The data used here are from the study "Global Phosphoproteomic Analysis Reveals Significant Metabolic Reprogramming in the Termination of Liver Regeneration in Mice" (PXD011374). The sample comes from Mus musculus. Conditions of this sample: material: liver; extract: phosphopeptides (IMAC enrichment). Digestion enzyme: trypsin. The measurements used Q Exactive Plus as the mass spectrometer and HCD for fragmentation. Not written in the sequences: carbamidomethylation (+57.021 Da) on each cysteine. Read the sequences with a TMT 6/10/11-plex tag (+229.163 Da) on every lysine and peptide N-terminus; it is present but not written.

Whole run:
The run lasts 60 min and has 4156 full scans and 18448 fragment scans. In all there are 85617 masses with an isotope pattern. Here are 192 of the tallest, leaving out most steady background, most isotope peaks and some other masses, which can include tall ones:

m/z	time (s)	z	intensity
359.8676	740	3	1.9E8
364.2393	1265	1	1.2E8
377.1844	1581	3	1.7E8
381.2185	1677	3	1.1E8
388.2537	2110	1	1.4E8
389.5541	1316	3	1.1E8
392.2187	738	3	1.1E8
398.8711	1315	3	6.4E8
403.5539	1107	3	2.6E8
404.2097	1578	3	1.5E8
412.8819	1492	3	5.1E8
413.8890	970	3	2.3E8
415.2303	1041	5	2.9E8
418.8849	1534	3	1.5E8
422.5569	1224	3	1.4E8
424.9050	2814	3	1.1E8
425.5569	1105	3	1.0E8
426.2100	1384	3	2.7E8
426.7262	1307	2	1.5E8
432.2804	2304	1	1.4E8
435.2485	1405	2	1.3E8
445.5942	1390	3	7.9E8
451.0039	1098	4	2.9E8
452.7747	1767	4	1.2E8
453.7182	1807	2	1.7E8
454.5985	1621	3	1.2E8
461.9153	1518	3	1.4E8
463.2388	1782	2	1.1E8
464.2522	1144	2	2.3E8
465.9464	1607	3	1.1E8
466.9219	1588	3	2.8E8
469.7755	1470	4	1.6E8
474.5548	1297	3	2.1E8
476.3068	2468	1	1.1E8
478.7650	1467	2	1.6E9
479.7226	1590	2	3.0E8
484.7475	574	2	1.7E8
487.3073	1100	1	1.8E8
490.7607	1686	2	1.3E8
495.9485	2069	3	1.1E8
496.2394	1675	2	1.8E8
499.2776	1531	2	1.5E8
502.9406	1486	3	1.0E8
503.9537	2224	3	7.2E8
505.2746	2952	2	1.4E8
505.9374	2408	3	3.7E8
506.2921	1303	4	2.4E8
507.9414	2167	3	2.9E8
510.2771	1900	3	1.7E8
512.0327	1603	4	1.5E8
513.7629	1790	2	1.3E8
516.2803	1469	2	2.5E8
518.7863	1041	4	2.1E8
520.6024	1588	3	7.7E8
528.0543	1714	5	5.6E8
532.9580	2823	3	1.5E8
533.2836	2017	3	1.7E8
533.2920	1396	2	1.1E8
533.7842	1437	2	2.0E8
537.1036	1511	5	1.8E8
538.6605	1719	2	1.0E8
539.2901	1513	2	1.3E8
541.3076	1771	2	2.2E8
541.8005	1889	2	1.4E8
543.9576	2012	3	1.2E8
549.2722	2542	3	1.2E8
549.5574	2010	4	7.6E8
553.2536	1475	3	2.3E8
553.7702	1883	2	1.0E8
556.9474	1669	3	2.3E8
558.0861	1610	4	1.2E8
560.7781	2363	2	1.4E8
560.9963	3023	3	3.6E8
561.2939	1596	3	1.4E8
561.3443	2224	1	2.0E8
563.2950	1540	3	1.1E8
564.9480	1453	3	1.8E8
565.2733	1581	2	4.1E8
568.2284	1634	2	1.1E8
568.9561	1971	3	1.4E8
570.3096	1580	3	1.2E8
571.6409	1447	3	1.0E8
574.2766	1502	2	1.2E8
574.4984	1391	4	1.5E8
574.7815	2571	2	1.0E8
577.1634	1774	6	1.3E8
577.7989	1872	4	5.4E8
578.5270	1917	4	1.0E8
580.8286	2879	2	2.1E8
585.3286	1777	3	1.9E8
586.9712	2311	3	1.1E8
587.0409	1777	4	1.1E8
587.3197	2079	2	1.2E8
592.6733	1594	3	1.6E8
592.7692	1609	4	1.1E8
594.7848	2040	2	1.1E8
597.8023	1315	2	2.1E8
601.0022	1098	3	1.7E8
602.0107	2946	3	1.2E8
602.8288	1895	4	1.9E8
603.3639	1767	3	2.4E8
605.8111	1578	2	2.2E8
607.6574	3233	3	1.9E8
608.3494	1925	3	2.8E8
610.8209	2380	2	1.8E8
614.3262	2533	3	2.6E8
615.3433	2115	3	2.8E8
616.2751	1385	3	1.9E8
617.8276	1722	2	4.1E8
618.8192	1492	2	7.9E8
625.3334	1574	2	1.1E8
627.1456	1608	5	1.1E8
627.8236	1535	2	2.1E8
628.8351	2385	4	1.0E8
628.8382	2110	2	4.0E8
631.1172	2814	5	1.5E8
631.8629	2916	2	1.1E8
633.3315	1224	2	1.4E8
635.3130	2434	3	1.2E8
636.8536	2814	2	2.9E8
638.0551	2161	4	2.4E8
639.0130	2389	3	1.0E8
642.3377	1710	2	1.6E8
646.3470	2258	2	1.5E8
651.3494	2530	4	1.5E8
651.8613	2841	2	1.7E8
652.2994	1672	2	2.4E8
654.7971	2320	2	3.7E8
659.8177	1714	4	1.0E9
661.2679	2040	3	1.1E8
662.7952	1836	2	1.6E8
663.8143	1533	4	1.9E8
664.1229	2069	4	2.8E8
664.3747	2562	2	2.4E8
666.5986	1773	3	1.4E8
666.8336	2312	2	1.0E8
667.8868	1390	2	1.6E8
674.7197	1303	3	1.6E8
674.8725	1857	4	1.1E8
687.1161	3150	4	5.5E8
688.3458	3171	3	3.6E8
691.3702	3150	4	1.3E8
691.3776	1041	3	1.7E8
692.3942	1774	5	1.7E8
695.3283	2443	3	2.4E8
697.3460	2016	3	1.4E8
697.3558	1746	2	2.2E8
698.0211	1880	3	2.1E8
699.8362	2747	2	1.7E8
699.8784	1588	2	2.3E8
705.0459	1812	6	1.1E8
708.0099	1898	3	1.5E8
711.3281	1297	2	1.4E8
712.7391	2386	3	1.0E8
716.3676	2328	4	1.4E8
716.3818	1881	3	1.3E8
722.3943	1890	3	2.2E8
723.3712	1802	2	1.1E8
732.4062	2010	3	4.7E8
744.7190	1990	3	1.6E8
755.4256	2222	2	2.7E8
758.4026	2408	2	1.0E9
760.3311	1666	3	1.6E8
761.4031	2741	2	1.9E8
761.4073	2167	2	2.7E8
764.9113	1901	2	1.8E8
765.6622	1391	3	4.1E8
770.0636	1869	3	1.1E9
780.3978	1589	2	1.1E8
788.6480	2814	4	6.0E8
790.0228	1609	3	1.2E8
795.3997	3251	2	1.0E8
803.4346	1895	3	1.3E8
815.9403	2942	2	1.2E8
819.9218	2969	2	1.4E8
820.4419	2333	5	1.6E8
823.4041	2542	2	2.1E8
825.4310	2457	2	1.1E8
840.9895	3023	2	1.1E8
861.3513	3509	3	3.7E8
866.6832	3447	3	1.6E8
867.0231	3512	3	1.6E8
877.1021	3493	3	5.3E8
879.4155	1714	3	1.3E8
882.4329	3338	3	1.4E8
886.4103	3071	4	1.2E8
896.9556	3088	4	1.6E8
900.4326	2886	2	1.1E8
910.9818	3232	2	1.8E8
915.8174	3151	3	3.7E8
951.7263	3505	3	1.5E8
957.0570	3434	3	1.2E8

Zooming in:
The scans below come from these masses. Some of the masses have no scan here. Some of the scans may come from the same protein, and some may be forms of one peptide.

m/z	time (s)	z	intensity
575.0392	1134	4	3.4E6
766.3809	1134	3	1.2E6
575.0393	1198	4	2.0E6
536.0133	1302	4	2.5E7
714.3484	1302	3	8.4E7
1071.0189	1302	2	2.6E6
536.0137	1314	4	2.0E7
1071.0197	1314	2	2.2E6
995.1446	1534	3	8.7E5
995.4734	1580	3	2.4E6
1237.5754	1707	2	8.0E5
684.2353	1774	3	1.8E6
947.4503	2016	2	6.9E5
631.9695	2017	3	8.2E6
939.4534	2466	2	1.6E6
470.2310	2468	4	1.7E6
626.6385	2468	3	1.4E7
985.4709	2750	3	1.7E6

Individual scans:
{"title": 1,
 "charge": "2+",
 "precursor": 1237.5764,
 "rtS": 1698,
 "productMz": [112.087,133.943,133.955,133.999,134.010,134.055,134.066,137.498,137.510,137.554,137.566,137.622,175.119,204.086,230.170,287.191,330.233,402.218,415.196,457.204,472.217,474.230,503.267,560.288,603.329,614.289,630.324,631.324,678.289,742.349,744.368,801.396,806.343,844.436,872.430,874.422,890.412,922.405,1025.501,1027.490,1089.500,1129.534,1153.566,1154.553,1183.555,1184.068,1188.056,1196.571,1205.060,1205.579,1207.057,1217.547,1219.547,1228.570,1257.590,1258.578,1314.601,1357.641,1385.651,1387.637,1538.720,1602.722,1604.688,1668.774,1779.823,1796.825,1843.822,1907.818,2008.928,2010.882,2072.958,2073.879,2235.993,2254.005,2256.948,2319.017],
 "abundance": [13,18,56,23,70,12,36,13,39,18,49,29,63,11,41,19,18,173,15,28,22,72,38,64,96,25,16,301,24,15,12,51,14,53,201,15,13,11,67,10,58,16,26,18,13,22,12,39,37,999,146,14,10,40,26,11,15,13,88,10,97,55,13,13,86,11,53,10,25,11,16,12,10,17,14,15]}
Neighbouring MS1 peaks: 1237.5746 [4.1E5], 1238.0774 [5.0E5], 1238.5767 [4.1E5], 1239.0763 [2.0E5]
Suggested sequence: GDTGAP[Oxidation]GAP[Oxidation]GSQGAP[Oxidation]GLQGM[Oxidation]P[Oxidation]GER (75%)
Protein: Collagen alpha-1(I) chain (Col1a1, P11087), if the peptide is right
Peak annotations:
* 175.119 = y1
* 474.230 = y4
* 678.289 = y6
* 806.343 = y7
* 1089.500 = y10
* 1217.547 = y12
* 1602.722 = y16
* 1843.822 = y19
* 922.405 = y19 2+
* 287.191 = b1
* 402.218 = b2
* 503.267 = b3
* 560.288 = b4
* 631.324 = b5
* 744.368 = b6
* 801.396 = b7
* 872.430 = b8
* 1129.534 = b11
* 1257.590 = b12
* 1314.601 = b13
* 1385.651 = b14
* 457.204 = y4-NH3
* 614.289 = y6-CH4SO
* 742.349 = y7-CH4SO
* 1025.501 = y10-CH4SO
* 1153.566 = y12-CH4SO
* 1538.720 = y16-CH4SO
* 890.412 = y19-CH4SO 2+
* 2008.928 = y22-CH4SO
* 1779.823 = b18-NH3
* 603.329 = a5
* 844.436 = a8
* 1205.579 = precursor-CH4SO 2+
* 1228.570 = precursor-H2O 2+
* 112.087 = imm(R-NH3)
* 230.170 = cleaved tag

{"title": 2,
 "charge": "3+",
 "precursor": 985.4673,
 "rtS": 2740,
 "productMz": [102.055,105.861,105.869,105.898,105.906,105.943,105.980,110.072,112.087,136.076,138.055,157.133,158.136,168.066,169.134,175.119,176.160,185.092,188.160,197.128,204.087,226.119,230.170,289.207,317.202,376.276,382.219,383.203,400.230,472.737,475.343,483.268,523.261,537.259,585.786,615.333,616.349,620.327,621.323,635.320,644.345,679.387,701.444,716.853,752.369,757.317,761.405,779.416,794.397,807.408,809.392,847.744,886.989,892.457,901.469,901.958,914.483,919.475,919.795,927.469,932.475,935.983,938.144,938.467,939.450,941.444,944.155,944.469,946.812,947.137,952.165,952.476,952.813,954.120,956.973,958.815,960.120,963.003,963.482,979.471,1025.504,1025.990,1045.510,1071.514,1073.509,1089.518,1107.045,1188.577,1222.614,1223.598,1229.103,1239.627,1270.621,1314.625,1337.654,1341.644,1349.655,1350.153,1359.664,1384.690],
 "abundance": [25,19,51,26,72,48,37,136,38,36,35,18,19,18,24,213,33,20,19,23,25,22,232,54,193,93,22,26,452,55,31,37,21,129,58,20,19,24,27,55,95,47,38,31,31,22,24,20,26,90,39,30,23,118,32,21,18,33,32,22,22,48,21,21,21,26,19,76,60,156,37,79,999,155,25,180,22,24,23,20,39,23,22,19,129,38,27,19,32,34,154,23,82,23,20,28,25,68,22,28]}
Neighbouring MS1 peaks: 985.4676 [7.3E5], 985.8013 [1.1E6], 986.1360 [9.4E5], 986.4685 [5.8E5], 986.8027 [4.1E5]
Suggested sequence: SPTEYHEPVYANPFCRPVT[Phospho]PQR (99%)
Protein: Palmdelphin (Palmd, Q9JHU2)
Peak annotations:
* 175.119 = y1
* 400.230 = y3
* 941.444 = y15 2+
* 317.202 = b1
* 644.345 = b4
* 807.408 = b5
* 944.469 = b6
* 472.737 = b6 2+
* 1073.509 = b7
* 537.259 = b7 2+
* 585.786 = b8 2+
* 635.320 = b9 2+
* 716.853 = b10 2+
* 752.369 = b11 2+
* 809.392 = b12 2+
* 1089.518 = b16 2+
* 382.219 = y3-H2O
* 383.203 = y3-NH3
* 483.268 = y4-H3PO4
* 679.387 = y6-H3PO4
* 620.327 = y10-H3PO4 2+
* 794.397 = y13-H3PO4 2+
* 892.457 = y15-H3PO4 2+
* 956.973 = y16-H3PO4 2+
* 1025.504 = y17-H3PO4 2+
* 1107.045 = y18-H3PO4 2+
* 1270.621 = y21-H3PO4 2+
* 1229.103 = b19-H3PO4 2+
* 1341.644 = b21-H3PO4 2+
* 289.207 = a1
* 616.349 = a4
* 779.416 = a5
* 1045.510 = a7
* 952.813 = precursor-H3PO4 3+
* 979.471 = precursor-H2O 3+
* 169.134 = int. PV-CO
* 197.128 = int. PV
* 226.119 = int. PQ
* 757.317 = int. PTEYHE
* 102.055 = imm(E)
* 110.072 = imm(H)
* 112.087 = imm(R-NH3)
* 136.076 = imm(Y)
* 230.170 = cleaved tag

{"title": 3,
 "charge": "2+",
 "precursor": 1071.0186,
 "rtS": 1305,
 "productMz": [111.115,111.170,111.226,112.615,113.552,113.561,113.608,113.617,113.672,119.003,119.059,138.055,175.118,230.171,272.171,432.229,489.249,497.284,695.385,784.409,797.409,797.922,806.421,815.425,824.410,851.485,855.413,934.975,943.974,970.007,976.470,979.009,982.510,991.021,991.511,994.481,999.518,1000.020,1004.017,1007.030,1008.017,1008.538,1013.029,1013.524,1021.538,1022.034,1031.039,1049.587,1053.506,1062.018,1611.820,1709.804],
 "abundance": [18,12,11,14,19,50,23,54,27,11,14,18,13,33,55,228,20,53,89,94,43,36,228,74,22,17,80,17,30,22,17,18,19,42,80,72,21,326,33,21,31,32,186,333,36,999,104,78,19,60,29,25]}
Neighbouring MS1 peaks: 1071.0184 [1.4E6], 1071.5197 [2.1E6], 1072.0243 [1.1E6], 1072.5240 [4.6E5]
Suggested sequence: SN[Deamidated]GPT[Phospho]HTSPTRPTPQPR (85%)
Protein: Palmdelphin (Palmd, Q9JHU2)
Peak annotations:
* 175.118 = y1
* 272.171 = y2
* 497.284 = y4
* 695.385 = y6
* 851.485 = y7
* 1049.587 = y9
* 1709.804 = y15
* 855.413 = y15 2+
* 432.229 = b2
* 489.249 = b3
* 1611.820 = y15-H3PO4
* 806.421 = y15-H3PO4 2+
* 994.481 = b8-H3PO4
* 934.975 = b16-H3PO4 2+
* 1022.034 = precursor-H3PO4 2+
* 1062.018 = precursor-H2O 2+
* 230.171 = cleaved tag

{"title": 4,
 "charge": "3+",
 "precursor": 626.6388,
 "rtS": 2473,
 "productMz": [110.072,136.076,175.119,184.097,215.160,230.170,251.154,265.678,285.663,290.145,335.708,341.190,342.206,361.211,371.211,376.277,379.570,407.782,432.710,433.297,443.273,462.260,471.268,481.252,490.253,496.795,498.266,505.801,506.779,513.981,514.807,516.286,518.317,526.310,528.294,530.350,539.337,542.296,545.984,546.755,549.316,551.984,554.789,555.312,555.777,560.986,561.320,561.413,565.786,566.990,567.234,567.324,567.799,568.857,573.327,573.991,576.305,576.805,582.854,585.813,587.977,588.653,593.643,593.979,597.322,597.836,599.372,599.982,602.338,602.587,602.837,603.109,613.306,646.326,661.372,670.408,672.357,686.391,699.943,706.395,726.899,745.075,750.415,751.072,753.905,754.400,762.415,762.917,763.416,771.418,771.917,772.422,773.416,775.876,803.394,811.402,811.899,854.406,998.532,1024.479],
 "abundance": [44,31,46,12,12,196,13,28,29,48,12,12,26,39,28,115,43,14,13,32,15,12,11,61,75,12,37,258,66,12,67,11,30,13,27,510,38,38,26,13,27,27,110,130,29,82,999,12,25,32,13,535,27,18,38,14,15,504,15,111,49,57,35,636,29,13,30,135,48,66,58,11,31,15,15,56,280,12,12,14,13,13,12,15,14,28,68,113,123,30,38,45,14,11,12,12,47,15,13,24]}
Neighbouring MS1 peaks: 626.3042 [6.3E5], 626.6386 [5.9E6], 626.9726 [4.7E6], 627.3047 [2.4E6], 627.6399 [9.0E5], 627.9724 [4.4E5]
Suggested sequence: MELS[Phospho]PSRAS[Phospho]PGK (98%)
Protein: Palmdelphin (Palmd, Q9JHU2)
Peak annotations:
* 376.277 = y1
* 433.297 = y2
* 530.350 = y3
* 265.678 = y3 2+
* 554.789 = y8 2+
* 361.211 = b1
* 490.253 = b2
* 599.372 = y4-H3PO4
* 670.408 = y5-H3PO4
* 335.708 = y5-H3PO4 2+
* 505.801 = y8-H3PO4 2+
* 672.357 = b4-H3PO4
* 506.779 = b7-H3PO4 2+
* 546.755 = b7-H2O 2+
* 542.296 = b8-H3PO4 2+
* 462.260 = a2
* 593.979 = precursor-H3PO4 3+
* 230.170 = cleaved tag

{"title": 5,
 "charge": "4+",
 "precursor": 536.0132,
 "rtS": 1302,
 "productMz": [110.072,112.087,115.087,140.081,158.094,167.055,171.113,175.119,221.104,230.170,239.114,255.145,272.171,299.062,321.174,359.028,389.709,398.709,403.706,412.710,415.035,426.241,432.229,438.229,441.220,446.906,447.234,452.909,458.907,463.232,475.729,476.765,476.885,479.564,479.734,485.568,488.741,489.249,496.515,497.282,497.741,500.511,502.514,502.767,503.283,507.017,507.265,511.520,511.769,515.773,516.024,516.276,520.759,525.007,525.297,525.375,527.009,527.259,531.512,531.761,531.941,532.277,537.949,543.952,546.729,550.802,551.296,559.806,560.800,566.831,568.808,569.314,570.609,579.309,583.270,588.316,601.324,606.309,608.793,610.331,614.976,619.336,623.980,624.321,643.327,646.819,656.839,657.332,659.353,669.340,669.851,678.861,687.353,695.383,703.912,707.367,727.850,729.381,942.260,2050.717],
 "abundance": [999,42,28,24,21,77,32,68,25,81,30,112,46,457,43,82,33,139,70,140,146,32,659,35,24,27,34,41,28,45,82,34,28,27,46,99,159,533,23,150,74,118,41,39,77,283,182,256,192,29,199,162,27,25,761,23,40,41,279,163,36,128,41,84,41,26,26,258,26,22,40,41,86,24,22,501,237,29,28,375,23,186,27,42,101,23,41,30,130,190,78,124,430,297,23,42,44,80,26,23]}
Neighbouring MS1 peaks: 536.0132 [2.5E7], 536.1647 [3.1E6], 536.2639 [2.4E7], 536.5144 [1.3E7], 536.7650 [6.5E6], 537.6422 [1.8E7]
Suggested sequence: SNGPTHTS[Phospho]PTRPTPQPR as its M+1 isotope (85%); S[Phospho]N[Deamidated]GPTHTSPTRPTPQPR (5%)
Protein: Palmdelphin (Palmd, Q9JHU2)
Peak annotations under the best match:
* 175.119 = y1
* 272.171 = y2
* 497.282 = y4
* 695.383 = y6
* 426.241 = y7 2+
* 476.765 = y8 2+
* 525.297 = y9 2+
* 608.793 = y10 2+
* 727.850 = y12 2+
* 485.568 = y12 3+
* 570.609 = y15 3+
* 158.094 = y1-NH3
* 255.145 = y2-NH3
* 559.806 = y10-H3PO4 2+
* 610.331 = y11-H3PO4 2+
* 678.861 = y12-H3PO4 2+
* 729.381 = y13-H3PO4 2+
* 669.340 = b5-NH3
* 403.706 = b6-NH3 2+
* 531.512 = precursor-NH3 4+
* 110.072 = imm(H)
* 112.087 = imm(R-NH3)
* 230.170 = cleaved tag
* 531.761 = precursor-NH3 4+ isotope

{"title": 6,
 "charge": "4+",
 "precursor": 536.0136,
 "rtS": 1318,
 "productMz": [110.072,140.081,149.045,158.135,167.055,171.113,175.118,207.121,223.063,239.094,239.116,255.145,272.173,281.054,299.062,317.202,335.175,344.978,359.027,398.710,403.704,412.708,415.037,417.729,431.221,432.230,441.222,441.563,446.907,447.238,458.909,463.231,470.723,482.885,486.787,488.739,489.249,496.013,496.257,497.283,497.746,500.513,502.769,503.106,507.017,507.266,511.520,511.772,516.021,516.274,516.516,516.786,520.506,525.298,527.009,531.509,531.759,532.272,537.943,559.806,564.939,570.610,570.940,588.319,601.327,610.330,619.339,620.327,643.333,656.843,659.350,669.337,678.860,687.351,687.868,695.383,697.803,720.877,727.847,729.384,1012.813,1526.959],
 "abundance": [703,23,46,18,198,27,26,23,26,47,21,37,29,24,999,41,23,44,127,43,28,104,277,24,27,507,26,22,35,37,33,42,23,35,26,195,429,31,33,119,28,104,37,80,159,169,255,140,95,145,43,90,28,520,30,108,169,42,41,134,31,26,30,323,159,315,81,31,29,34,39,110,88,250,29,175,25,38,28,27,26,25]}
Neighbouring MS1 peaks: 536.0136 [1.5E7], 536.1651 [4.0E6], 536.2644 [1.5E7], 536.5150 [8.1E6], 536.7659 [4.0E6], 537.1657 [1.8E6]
Same neutral mass as scan 3, in a different charge state and at about the same time. The peaks in common include that scan's b2, b3, y1, y2, y4 and y6.
Suggested sequence: SN[Deamidated]GPT[Phospho]HTSPTRPTPQPR (80%)
Protein: Palmdelphin (Palmd, Q9JHU2), if the peptide is right
Peak annotations:
* 175.118 = y1
* 272.173 = y2
* 497.283 = y4
* 695.383 = y6
* 525.298 = y9 2+
* 619.339 = y11 2+
* 687.868 = y12 2+
* 458.909 = y12 3+
* 570.610 = y15 3+
* 317.202 = b1
* 432.230 = b2
* 489.249 = b3
* 482.885 = b11 3+
* 255.145 = y2-NH3
* 417.729 = y7-NH3 2+
* 516.786 = y9-NH3 2+
* 559.806 = y10-H2O 2+
* 610.330 = y11-H2O 2+
* 678.860 = y12-H2O 2+
* 729.384 = y13-H3PO4 2+
* 669.337 = b5-H3PO4
* 403.704 = b6-H3PO4 2+
* 497.746 = b8-H3PO4 2+
* 511.520 = precursor-H3PO4 4+
* 531.509 = precursor-H2O 4+
* 531.759 = precursor-NH3 4+
* 110.072 = imm(H)
* 511.772 = precursor-H3PO4 4+ isotope
* 570.940 = y15 3+ isotope

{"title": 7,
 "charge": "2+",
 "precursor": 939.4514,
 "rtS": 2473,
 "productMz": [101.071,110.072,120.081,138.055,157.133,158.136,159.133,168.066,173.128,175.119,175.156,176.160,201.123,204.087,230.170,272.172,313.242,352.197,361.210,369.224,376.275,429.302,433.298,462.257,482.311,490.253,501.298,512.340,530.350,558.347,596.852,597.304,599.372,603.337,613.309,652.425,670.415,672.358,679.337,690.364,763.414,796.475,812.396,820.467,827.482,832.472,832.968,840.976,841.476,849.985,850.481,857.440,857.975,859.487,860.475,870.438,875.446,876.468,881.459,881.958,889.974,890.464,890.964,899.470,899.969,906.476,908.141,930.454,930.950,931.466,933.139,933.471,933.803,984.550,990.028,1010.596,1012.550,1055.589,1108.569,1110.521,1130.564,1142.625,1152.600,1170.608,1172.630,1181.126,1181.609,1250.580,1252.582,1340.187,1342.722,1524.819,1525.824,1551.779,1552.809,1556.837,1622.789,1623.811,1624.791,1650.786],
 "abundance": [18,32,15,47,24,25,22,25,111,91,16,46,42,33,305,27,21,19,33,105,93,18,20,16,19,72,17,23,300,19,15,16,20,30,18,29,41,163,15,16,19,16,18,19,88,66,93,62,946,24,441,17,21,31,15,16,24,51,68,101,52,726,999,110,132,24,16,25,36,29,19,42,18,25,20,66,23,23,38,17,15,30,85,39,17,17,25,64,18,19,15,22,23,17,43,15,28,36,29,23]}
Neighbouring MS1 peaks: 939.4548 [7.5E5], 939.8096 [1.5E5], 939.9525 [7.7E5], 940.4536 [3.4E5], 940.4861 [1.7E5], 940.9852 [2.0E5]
Same neutral mass as scan 4, in a different charge state and at about the same time. Shared peaks include that scan's b1, b2, y1, y2 and y3.
Suggested sequence: MELS[Phospho]PSRAS[Phospho]PGK (99%)
Protein: Palmdelphin (Palmd, Q9JHU2)
Peak annotations:
* 376.275 = y1
* 433.298 = y2
* 530.350 = y3
* 1108.569 = y8
* 361.210 = b1
* 490.253 = b2
* 603.337 = b3
* 1110.521 = b7
* 512.340 = y3-H2O
* 599.372 = y4-H3PO4
* 679.337 = y4-H2O
* 906.476 = y6-H2O
* 1010.596 = y8-H3PO4
* 672.358 = b4-H3PO4
* 1012.550 = b7-H3PO4
* 1250.580 = b9-H3PO4
* 462.257 = a2
* 890.464 = precursor-H3PO4 2+
* 930.454 = precursor-H2O 2+
* 230.170 = cleaved tag
* 890.964 = precursor-H3PO4 2+ isotope
* 930.950 = precursor-H2O 2+ isotope

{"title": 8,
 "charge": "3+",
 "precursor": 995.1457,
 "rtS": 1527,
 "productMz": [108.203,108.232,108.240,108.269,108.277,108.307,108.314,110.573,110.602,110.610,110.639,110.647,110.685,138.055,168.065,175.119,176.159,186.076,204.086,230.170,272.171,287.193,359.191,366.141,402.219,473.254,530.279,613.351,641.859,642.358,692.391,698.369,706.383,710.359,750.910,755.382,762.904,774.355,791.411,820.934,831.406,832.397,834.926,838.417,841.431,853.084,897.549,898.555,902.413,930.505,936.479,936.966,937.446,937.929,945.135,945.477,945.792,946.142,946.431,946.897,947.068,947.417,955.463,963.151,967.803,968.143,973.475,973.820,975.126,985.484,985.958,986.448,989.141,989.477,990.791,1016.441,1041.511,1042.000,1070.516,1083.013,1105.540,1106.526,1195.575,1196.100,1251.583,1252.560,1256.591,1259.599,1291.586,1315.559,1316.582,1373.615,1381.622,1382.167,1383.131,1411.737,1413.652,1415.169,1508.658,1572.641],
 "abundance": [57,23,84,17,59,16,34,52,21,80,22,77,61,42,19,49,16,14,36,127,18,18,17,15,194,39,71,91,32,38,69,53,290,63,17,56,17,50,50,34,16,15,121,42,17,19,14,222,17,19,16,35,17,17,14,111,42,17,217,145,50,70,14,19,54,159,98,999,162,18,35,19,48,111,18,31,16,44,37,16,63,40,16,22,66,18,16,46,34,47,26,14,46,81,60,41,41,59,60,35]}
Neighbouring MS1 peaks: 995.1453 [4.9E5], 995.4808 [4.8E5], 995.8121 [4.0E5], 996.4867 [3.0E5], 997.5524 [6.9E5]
Suggested sequence: GDAGPAGPKGEPGS[Phospho]PGENGAPGQMGPR (50%)
Protein: Collagen alpha-1(I) chain (Col1a1, P11087), if the peptide is right
Peak annotations:
* 175.119 = y1
* 272.171 = y2
* 1291.586 = y25 2+
* 287.193 = b1
* 402.219 = b2
* 473.254 = b3
* 530.279 = b4
* 698.369 = b6
* 755.382 = b7
* 1106.526 = y20-NH3 2+
* 989.141 = precursor-H2O 3+
* 989.477 = precursor-NH3 3+
* 230.170 = cleaved tag

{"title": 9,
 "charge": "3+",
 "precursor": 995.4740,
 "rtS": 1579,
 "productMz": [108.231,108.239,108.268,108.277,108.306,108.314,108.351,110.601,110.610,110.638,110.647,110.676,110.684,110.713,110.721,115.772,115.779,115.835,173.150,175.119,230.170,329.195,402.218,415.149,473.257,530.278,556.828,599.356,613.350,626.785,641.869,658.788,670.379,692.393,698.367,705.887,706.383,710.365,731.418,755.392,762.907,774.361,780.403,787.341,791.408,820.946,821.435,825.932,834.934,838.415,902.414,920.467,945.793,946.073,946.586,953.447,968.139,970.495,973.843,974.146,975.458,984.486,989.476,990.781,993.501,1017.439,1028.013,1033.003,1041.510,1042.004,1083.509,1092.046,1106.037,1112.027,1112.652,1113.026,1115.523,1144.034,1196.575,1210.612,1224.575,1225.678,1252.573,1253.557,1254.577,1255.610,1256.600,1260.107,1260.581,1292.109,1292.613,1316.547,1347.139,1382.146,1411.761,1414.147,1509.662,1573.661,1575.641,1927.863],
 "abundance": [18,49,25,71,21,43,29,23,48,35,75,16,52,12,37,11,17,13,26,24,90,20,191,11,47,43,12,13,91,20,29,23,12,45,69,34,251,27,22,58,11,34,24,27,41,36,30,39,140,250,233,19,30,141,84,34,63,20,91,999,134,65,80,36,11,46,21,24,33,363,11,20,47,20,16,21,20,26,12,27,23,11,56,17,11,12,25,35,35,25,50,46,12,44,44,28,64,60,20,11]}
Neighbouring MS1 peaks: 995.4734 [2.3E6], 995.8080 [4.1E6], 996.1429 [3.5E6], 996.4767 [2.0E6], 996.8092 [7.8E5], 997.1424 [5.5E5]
Suggested sequence: GDAGPAGPKGEPGS[Phospho]PGENGAPGQMGPR as its M+1 isotope (45%); GDAGPAGPKGEPGS[Phospho]PGEN[Deamidated]GAPGQMGPR (15%)
The 1 Da shift has two readings: isotope or deamidation.
Protein: Collagen alpha-1(I) chain (Col1a1, P11087), if the peptide is right
Peak annotations under the best match:
* 175.119 = y1
* 329.195 = y3
* 984.486 = y10
* 402.218 = b2
* 473.257 = b3
* 530.278 = b4
* 698.367 = b6
* 755.392 = b7
* 1113.026 = b20-NH3 2+
* 670.379 = a6
* 989.476 = precursor-NH3 3+
* 230.170 = cleaved tag

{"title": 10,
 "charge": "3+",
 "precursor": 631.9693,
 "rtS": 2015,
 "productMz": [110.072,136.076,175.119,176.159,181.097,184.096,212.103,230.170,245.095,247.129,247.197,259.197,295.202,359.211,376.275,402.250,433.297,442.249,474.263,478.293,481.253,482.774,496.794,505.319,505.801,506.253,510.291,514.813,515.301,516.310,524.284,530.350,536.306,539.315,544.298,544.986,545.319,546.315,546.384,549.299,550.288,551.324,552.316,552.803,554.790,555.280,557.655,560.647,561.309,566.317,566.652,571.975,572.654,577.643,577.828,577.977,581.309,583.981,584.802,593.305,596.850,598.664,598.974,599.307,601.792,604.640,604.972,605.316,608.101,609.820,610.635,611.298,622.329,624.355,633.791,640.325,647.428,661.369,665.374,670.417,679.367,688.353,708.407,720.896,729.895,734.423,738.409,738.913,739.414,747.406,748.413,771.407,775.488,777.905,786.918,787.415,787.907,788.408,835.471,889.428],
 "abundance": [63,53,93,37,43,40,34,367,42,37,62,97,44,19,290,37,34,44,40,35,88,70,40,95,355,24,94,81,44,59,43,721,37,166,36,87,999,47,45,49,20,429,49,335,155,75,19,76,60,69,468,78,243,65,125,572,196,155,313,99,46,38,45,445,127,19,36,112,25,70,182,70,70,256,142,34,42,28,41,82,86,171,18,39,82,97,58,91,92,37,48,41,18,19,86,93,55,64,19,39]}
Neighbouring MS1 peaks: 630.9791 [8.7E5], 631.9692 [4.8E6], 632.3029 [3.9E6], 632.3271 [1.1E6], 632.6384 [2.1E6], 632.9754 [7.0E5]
Relative to scan 4, this peptide measures about 15.99 Da heavier. Recurring here: scan 4's y1, y2, y3 and y8 2+. Moved by the same mass: that scan's b2 to 506.253.
Suggested sequence: M[Oxidation]ELS[Phospho]PSRAS[Phospho]PGK (95%)
Protein: Palmdelphin (Palmd, Q9JHU2)
Peak annotations:
* 376.275 = y1
* 433.297 = y2
* 530.350 = y3
* 554.790 = y8 2+
* 506.253 = b2
* 505.801 = y8-H3PO4 2+
* 442.249 = b2-CH4SO
* 688.353 = b4-H3PO4
* 550.288 = b8-H3PO4 2+
* 633.791 = b9-H3PO4 2+
* 599.307 = precursor-H3PO4 3+
* 610.635 = precursor-CH4SO 3+
* 230.170 = cleaved tag

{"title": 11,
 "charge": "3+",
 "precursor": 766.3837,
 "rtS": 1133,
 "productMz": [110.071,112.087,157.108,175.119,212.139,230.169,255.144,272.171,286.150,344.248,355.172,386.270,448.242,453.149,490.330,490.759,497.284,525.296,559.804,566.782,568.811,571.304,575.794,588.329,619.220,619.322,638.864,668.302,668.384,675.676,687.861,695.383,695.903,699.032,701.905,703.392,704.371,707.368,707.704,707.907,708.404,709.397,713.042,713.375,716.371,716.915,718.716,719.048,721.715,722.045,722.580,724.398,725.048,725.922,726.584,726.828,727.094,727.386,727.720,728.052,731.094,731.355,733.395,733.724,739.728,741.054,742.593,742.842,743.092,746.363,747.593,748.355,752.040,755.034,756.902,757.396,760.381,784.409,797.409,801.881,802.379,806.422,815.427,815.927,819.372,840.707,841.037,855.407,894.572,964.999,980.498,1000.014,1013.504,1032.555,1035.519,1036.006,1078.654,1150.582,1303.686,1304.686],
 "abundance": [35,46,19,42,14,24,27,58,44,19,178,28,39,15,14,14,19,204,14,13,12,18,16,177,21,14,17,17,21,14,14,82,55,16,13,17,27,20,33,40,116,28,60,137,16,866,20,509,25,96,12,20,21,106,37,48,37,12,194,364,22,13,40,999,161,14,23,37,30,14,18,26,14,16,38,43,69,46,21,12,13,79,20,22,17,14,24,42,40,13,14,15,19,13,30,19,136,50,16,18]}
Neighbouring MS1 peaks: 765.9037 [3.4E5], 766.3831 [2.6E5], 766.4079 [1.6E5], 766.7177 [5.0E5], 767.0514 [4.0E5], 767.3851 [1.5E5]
Compared with scan 3, this peptide measures about 156.11 Da heavier. The peaks in common include that scan's y1, y2, y4, y6 and y15 2+. Moved by the same mass: that scan's b2 to 588.329 (b3 here).
Suggested sequence: RSN[Deamidated]GPT[Phospho]HTSPTRPTPQPR (90%)
Protein: Palmdelphin (Palmd, Q9JHU2)
Peak annotations:
* 175.119 = y1
* 272.171 = y2
* 497.284 = y4
* 695.383 = y6
* 525.296 = y9 2+
* 568.811 = y10 2+
* 687.861 = y12 2+
* 855.407 = y15 2+
* 386.270 = b1
* 588.329 = b3
* 801.881 = b12 2+
* 157.108 = y1-H2O
* 255.144 = y2-NH3
* 1032.555 = y9-NH3
* 559.804 = y10-H2O 2+
* 806.422 = y15-H3PO4 2+
* 571.304 = b3-NH3
* 724.398 = b5-H2O
* 1150.582 = b9-H3PO4
* 575.794 = b9-H3PO4 2+
* 733.724 = precursor-H3PO4 3+
* 760.381 = precursor-H2O 3+
* 110.071 = imm(H)
* 112.087 = imm(R-NH3)
* 230.169 = cleaved tag
* 802.379 = b12 2+ isotope

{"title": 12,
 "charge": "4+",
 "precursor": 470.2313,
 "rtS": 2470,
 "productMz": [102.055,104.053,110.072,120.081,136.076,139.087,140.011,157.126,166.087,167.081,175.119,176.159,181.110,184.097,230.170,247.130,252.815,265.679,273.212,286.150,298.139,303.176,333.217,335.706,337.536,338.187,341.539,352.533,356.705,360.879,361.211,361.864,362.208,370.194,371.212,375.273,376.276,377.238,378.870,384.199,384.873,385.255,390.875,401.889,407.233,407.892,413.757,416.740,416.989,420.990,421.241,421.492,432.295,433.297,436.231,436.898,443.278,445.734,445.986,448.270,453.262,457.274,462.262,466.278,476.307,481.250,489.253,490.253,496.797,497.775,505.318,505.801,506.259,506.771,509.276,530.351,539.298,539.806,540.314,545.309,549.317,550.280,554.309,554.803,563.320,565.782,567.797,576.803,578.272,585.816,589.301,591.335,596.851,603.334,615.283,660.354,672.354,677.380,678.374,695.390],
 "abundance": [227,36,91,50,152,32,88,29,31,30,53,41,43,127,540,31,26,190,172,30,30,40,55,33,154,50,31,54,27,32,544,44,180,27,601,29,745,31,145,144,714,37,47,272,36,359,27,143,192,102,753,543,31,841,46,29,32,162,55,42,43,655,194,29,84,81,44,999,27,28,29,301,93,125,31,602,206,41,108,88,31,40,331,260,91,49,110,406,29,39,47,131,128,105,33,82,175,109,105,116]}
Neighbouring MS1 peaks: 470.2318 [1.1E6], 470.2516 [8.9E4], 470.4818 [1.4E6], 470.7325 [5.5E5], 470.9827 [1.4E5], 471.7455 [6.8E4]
The same neutral mass as scan 4, in a different charge state and at about the same time. Recurring here: scan 4's b1, b2, y1, y2, y3 and y3 2+.
Suggested sequence: MELS[Phospho]PSRAS[Phospho]PGK (95%)
Protein: Palmdelphin (Palmd, Q9JHU2)
Peak annotations:
* 376.276 = y1
* 433.297 = y2
* 530.351 = y3
* 265.679 = y3 2+
* 506.259 = y7 2+
* 370.194 = y8 3+
* 361.211 = b1
* 490.253 = b2
* 603.334 = b3
* 335.706 = y5-H3PO4 2+
* 413.757 = y6-H3PO4 2+
* 457.274 = y7-H3PO4 2+
* 505.801 = y8-H3PO4 2+
* 589.301 = y9-H3PO4 2+
* 672.354 = b4-H3PO4
* 506.771 = b7-H3PO4 2+
* 333.217 = a1
* 462.262 = a2
* 445.734 = precursor-H3PO4 4+
* 102.055 = imm(E)
* 104.053 = imm(M)
* 230.170 = cleaved tag
* 445.986 = precursor-H3PO4 4+ isotope

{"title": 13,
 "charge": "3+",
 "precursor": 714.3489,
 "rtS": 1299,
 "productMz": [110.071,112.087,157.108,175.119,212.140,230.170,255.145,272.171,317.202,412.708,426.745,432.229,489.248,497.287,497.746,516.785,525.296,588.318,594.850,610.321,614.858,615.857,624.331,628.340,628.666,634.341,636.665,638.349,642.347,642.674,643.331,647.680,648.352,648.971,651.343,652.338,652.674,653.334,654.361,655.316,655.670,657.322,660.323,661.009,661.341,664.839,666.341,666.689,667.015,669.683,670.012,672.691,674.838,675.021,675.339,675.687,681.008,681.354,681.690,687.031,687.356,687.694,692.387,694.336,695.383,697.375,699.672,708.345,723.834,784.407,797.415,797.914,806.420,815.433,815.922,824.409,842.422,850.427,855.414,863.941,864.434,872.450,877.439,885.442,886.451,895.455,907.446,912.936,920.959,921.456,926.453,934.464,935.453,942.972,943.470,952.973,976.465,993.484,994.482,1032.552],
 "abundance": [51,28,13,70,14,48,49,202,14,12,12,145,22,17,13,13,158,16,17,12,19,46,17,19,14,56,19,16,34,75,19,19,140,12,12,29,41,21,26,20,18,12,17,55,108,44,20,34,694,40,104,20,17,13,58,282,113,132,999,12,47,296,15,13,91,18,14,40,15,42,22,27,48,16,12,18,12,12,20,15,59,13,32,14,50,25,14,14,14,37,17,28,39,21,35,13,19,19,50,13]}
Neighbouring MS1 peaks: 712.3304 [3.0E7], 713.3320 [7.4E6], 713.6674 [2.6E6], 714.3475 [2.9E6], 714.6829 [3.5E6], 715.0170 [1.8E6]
Same neutral mass as scan 3, in a different charge state and at about the same time. A modification may sit on another residue here, which would move the fragments between the two sites. The peaks in common include that scan's b2, b3, y1, y2, y4, y6 and y15 2+.
Suggested sequence: SN[Deamidated]GPTHT[Phospho]SPTRPTPQPR (80%)
Protein: Palmdelphin (Palmd, Q9JHU2), if the peptide is right
Peak annotations:
* 175.119 = y1
* 272.171 = y2
* 497.287 = y4
* 695.383 = y6
* 525.296 = y9 2+
* 855.414 = y15 2+
* 317.202 = b1
* 432.229 = b2
* 489.248 = b3
* 687.356 = b5
* 824.409 = b6
* 412.708 = b6 2+
* 723.834 = b11 2+
* 157.108 = y1-H2O
* 255.145 = y2-NH3
* 1032.552 = y9-NH3
* 516.785 = y9-NH3 2+
* 806.420 = y15-H3PO4 2+
* 863.941 = y16-H3PO4 2+
* 907.446 = b7-H3PO4
* 994.482 = b8-H3PO4
* 497.746 = b8-H3PO4 2+
* 674.838 = b11-H3PO4 2+
* 886.451 = b15-H3PO4 2+
* 681.690 = precursor-H3PO4 3+
* 708.345 = precursor-H2O 3+
* 110.071 = imm(H)
* 112.087 = imm(R-NH3)
* 230.170 = cleaved tag

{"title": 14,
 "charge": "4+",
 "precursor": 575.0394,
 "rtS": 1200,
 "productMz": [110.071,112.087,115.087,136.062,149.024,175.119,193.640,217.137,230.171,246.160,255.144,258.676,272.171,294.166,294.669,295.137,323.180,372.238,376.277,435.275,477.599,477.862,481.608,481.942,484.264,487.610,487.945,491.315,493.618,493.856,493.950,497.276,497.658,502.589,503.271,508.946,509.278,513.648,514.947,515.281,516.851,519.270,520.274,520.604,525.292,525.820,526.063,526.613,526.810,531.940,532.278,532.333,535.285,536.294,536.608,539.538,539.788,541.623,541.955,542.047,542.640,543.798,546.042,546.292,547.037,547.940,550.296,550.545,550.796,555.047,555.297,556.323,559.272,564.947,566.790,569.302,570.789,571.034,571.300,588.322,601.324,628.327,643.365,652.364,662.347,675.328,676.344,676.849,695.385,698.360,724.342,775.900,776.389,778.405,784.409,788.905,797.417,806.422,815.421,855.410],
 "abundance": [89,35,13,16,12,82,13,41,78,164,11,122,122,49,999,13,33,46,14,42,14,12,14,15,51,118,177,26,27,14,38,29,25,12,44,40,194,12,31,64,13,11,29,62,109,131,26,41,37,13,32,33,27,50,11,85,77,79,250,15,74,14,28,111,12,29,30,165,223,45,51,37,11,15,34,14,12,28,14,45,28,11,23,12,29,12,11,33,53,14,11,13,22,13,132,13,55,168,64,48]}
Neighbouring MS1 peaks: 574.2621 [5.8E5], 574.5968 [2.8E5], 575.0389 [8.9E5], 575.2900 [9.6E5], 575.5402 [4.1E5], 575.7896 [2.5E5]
Suggested sequence: RS[Phospho]N[Deamidated]GPTHTSPTRPTPQPR (25%); RSNGPTHTS[Phospho]PTRPTPQPR as its M+1 isotope (10%)
Protein: Palmdelphin (Palmd, Q9JHU2), if the peptide is right
Peak annotations under the best match:
* 175.119 = y1
* 272.171 = y2
* 497.276 = y4
* 695.385 = y6
* 525.292 = y9 2+
* 815.421 = y15 2+
* 193.640 = b1 2+
* 255.144 = y2-NH3
* 778.405 = y14-NH3 2+
* 806.422 = y15-H2O 2+
* 532.278 = b8-H3PO4 2+
* 550.545 = precursor-H3PO4 4+
* 570.789 = precursor-NH3 4+
* 110.071 = imm(H)
* 112.087 = imm(R-NH3)
* 230.171 = cleaved tag
* 550.796 = precursor-H3PO4 4+ isotope

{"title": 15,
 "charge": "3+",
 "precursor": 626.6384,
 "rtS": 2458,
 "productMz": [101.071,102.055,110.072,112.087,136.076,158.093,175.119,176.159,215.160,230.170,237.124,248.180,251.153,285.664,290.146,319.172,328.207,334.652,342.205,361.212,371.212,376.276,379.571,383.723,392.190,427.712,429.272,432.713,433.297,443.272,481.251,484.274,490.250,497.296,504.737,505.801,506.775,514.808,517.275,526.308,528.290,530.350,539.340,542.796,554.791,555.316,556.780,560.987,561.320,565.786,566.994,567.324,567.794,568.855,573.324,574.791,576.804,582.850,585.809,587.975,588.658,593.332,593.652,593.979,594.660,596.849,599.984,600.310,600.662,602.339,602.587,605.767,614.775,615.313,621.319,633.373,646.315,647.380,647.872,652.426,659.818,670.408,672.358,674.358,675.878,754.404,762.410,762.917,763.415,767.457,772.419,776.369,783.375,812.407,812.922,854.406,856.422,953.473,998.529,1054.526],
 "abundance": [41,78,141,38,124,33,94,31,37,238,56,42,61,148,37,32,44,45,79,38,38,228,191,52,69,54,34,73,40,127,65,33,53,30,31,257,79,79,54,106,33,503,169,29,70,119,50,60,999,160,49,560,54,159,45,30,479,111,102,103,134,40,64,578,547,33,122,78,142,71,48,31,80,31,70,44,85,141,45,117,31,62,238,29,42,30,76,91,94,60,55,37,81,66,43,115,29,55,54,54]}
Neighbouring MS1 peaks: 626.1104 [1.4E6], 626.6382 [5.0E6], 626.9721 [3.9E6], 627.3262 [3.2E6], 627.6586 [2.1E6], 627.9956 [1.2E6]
The same precursor as scan 4 and at about the same time. Recurring here: scan 4's b1, b2, y1, y2, y3 and y8 2+.
Suggested sequence: MELS[Phospho]PSRAS[Phospho]PGK (95%)
Protein: Palmdelphin (Palmd, Q9JHU2)
Peak annotations:
* 376.276 = y1
* 433.297 = y2
* 530.350 = y3
* 554.791 = y8 2+
* 361.212 = b1
* 490.250 = b2
* 670.408 = y5-H3PO4
* 505.801 = y8-H3PO4 2+
* 672.358 = b4-H3PO4
* 506.775 = b7-H3PO4 2+
* 593.979 = precursor-H3PO4 3+
* 102.055 = imm(E)
* 112.087 = imm(R-NH3)
* 230.170 = cleaved tag

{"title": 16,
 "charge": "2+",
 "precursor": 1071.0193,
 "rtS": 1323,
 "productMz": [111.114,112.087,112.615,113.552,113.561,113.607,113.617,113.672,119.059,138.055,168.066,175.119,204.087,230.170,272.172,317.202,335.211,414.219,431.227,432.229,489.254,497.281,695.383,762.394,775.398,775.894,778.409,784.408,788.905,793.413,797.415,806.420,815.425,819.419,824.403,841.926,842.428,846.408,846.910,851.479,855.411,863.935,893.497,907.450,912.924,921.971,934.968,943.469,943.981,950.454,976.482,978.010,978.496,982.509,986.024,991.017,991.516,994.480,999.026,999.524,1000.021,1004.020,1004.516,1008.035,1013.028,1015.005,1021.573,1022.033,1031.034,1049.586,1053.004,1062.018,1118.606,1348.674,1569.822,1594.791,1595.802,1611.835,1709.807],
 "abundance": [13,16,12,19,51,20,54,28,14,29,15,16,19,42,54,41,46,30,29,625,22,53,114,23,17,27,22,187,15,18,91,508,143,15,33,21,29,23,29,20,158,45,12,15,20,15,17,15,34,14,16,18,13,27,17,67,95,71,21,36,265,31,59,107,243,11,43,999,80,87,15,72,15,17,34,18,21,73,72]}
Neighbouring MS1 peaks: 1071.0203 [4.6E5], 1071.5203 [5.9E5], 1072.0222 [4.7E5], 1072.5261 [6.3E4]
The same precursor as scan 3 and at about the same time. Shared peaks include scan 3's y1, y2, y4, y6, y7, y9, y15 and y15 2+.
Suggested sequence: SN[Deamidated]GPT[Phospho]HTSPTRPTPQPR (80%)
Protein: Palmdelphin (Palmd, Q9JHU2), if the peptide is right
Peak annotations:
* 175.119 = y1
* 272.172 = y2
* 497.281 = y4
* 695.383 = y6
* 851.479 = y7
* 1049.586 = y9
* 1709.807 = y15
* 855.411 = y15 2+
* 912.924 = y16 2+
* 317.202 = b1
* 432.229 = b2
* 489.254 = b3
* 1118.606 = y10-H2O
* 1611.835 = y15-H3PO4
* 806.420 = y15-H3PO4 2+
* 846.408 = y15-H2O 2+
* 863.935 = y16-H3PO4 2+
* 414.219 = b2-H2O
* 907.450 = b7-H3PO4
* 994.480 = b8-H3PO4
* 1348.674 = b11-H3PO4
* 934.968 = b16-H3PO4 2+
* 1022.033 = precursor-H3PO4 2+
* 1062.018 = precursor-H2O 2+
* 112.087 = imm(R-NH3)
* 230.170 = cleaved tag
* 846.910 = y15-H2O 2+ isotope

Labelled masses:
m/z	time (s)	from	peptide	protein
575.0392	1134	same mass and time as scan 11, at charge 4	RSN[Deamidated]GPT[Phospho]HTSPTRPTPQPR	Palmd
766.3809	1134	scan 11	RSN[Deamidated]GPT[Phospho]HTSPTRPTPQPR	Palmd
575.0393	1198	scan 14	RS[Phospho]N[Deamidated]GPTHTSPTRPTPQPR (only a guess)	Palmd, if the peptide is right
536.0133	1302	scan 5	SNGPTHTS[Phospho]PTRPTPQPR as its M+1 isotope (modification uncertain)	Palmd
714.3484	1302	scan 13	SN[Deamidated]GPTHT[Phospho]SPTRPTPQPR (uncertain)	Palmd, if the peptide is right
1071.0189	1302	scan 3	SN[Deamidated]GPT[Phospho]HTSPTRPTPQPR	Palmd
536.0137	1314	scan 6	SN[Deamidated]GPT[Phospho]HTSPTRPTPQPR (uncertain)	Palmd, if the peptide is right
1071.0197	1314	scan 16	SN[Deamidated]GPT[Phospho]HTSPTRPTPQPR (uncertain)	Palmd, if the peptide is right
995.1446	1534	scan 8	GDAGPAGPKGEPGS[Phospho]PGENGAPGQMGPR (only a guess)	Col1a1, if the peptide is right
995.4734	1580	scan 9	GDAGPAGPKGEPGS[Phospho]PGENGAPGQMGPR as its M+1 isotope (only a guess)	Col1a1, if the peptide is right
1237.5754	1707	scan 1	GDTGAP[Oxidation]GAP[Oxidation]GSQGAP[Oxidation]GLQGM[Oxidation]P[Oxidation]GER (uncertain)	Col1a1, if the peptide is right
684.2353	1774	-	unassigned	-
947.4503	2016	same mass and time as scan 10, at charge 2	M[Oxidation]ELS[Phospho]PSRAS[Phospho]PGK	Palmd
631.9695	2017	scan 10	M[Oxidation]ELS[Phospho]PSRAS[Phospho]PGK	Palmd
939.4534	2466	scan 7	MELS[Phospho]PSRAS[Phospho]PGK	Palmd
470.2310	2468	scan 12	MELS[Phospho]PSRAS[Phospho]PGK	Palmd
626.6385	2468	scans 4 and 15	MELS[Phospho]PSRAS[Phospho]PGK	Palmd
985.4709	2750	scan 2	SPTEYHEPVYANPFCRPVT[Phospho]PQR	Palmd

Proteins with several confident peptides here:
- Scans 2, 3, 4, 5, 7, 10, 11, 12 and 15: 4 peptides of Palmdelphin (Palmd, Q9JHU2). These scans cover residues 252-273, 313-330 and 367-378 of its 551 residues. Scans 6, 13, 14 and 16 may belong here too.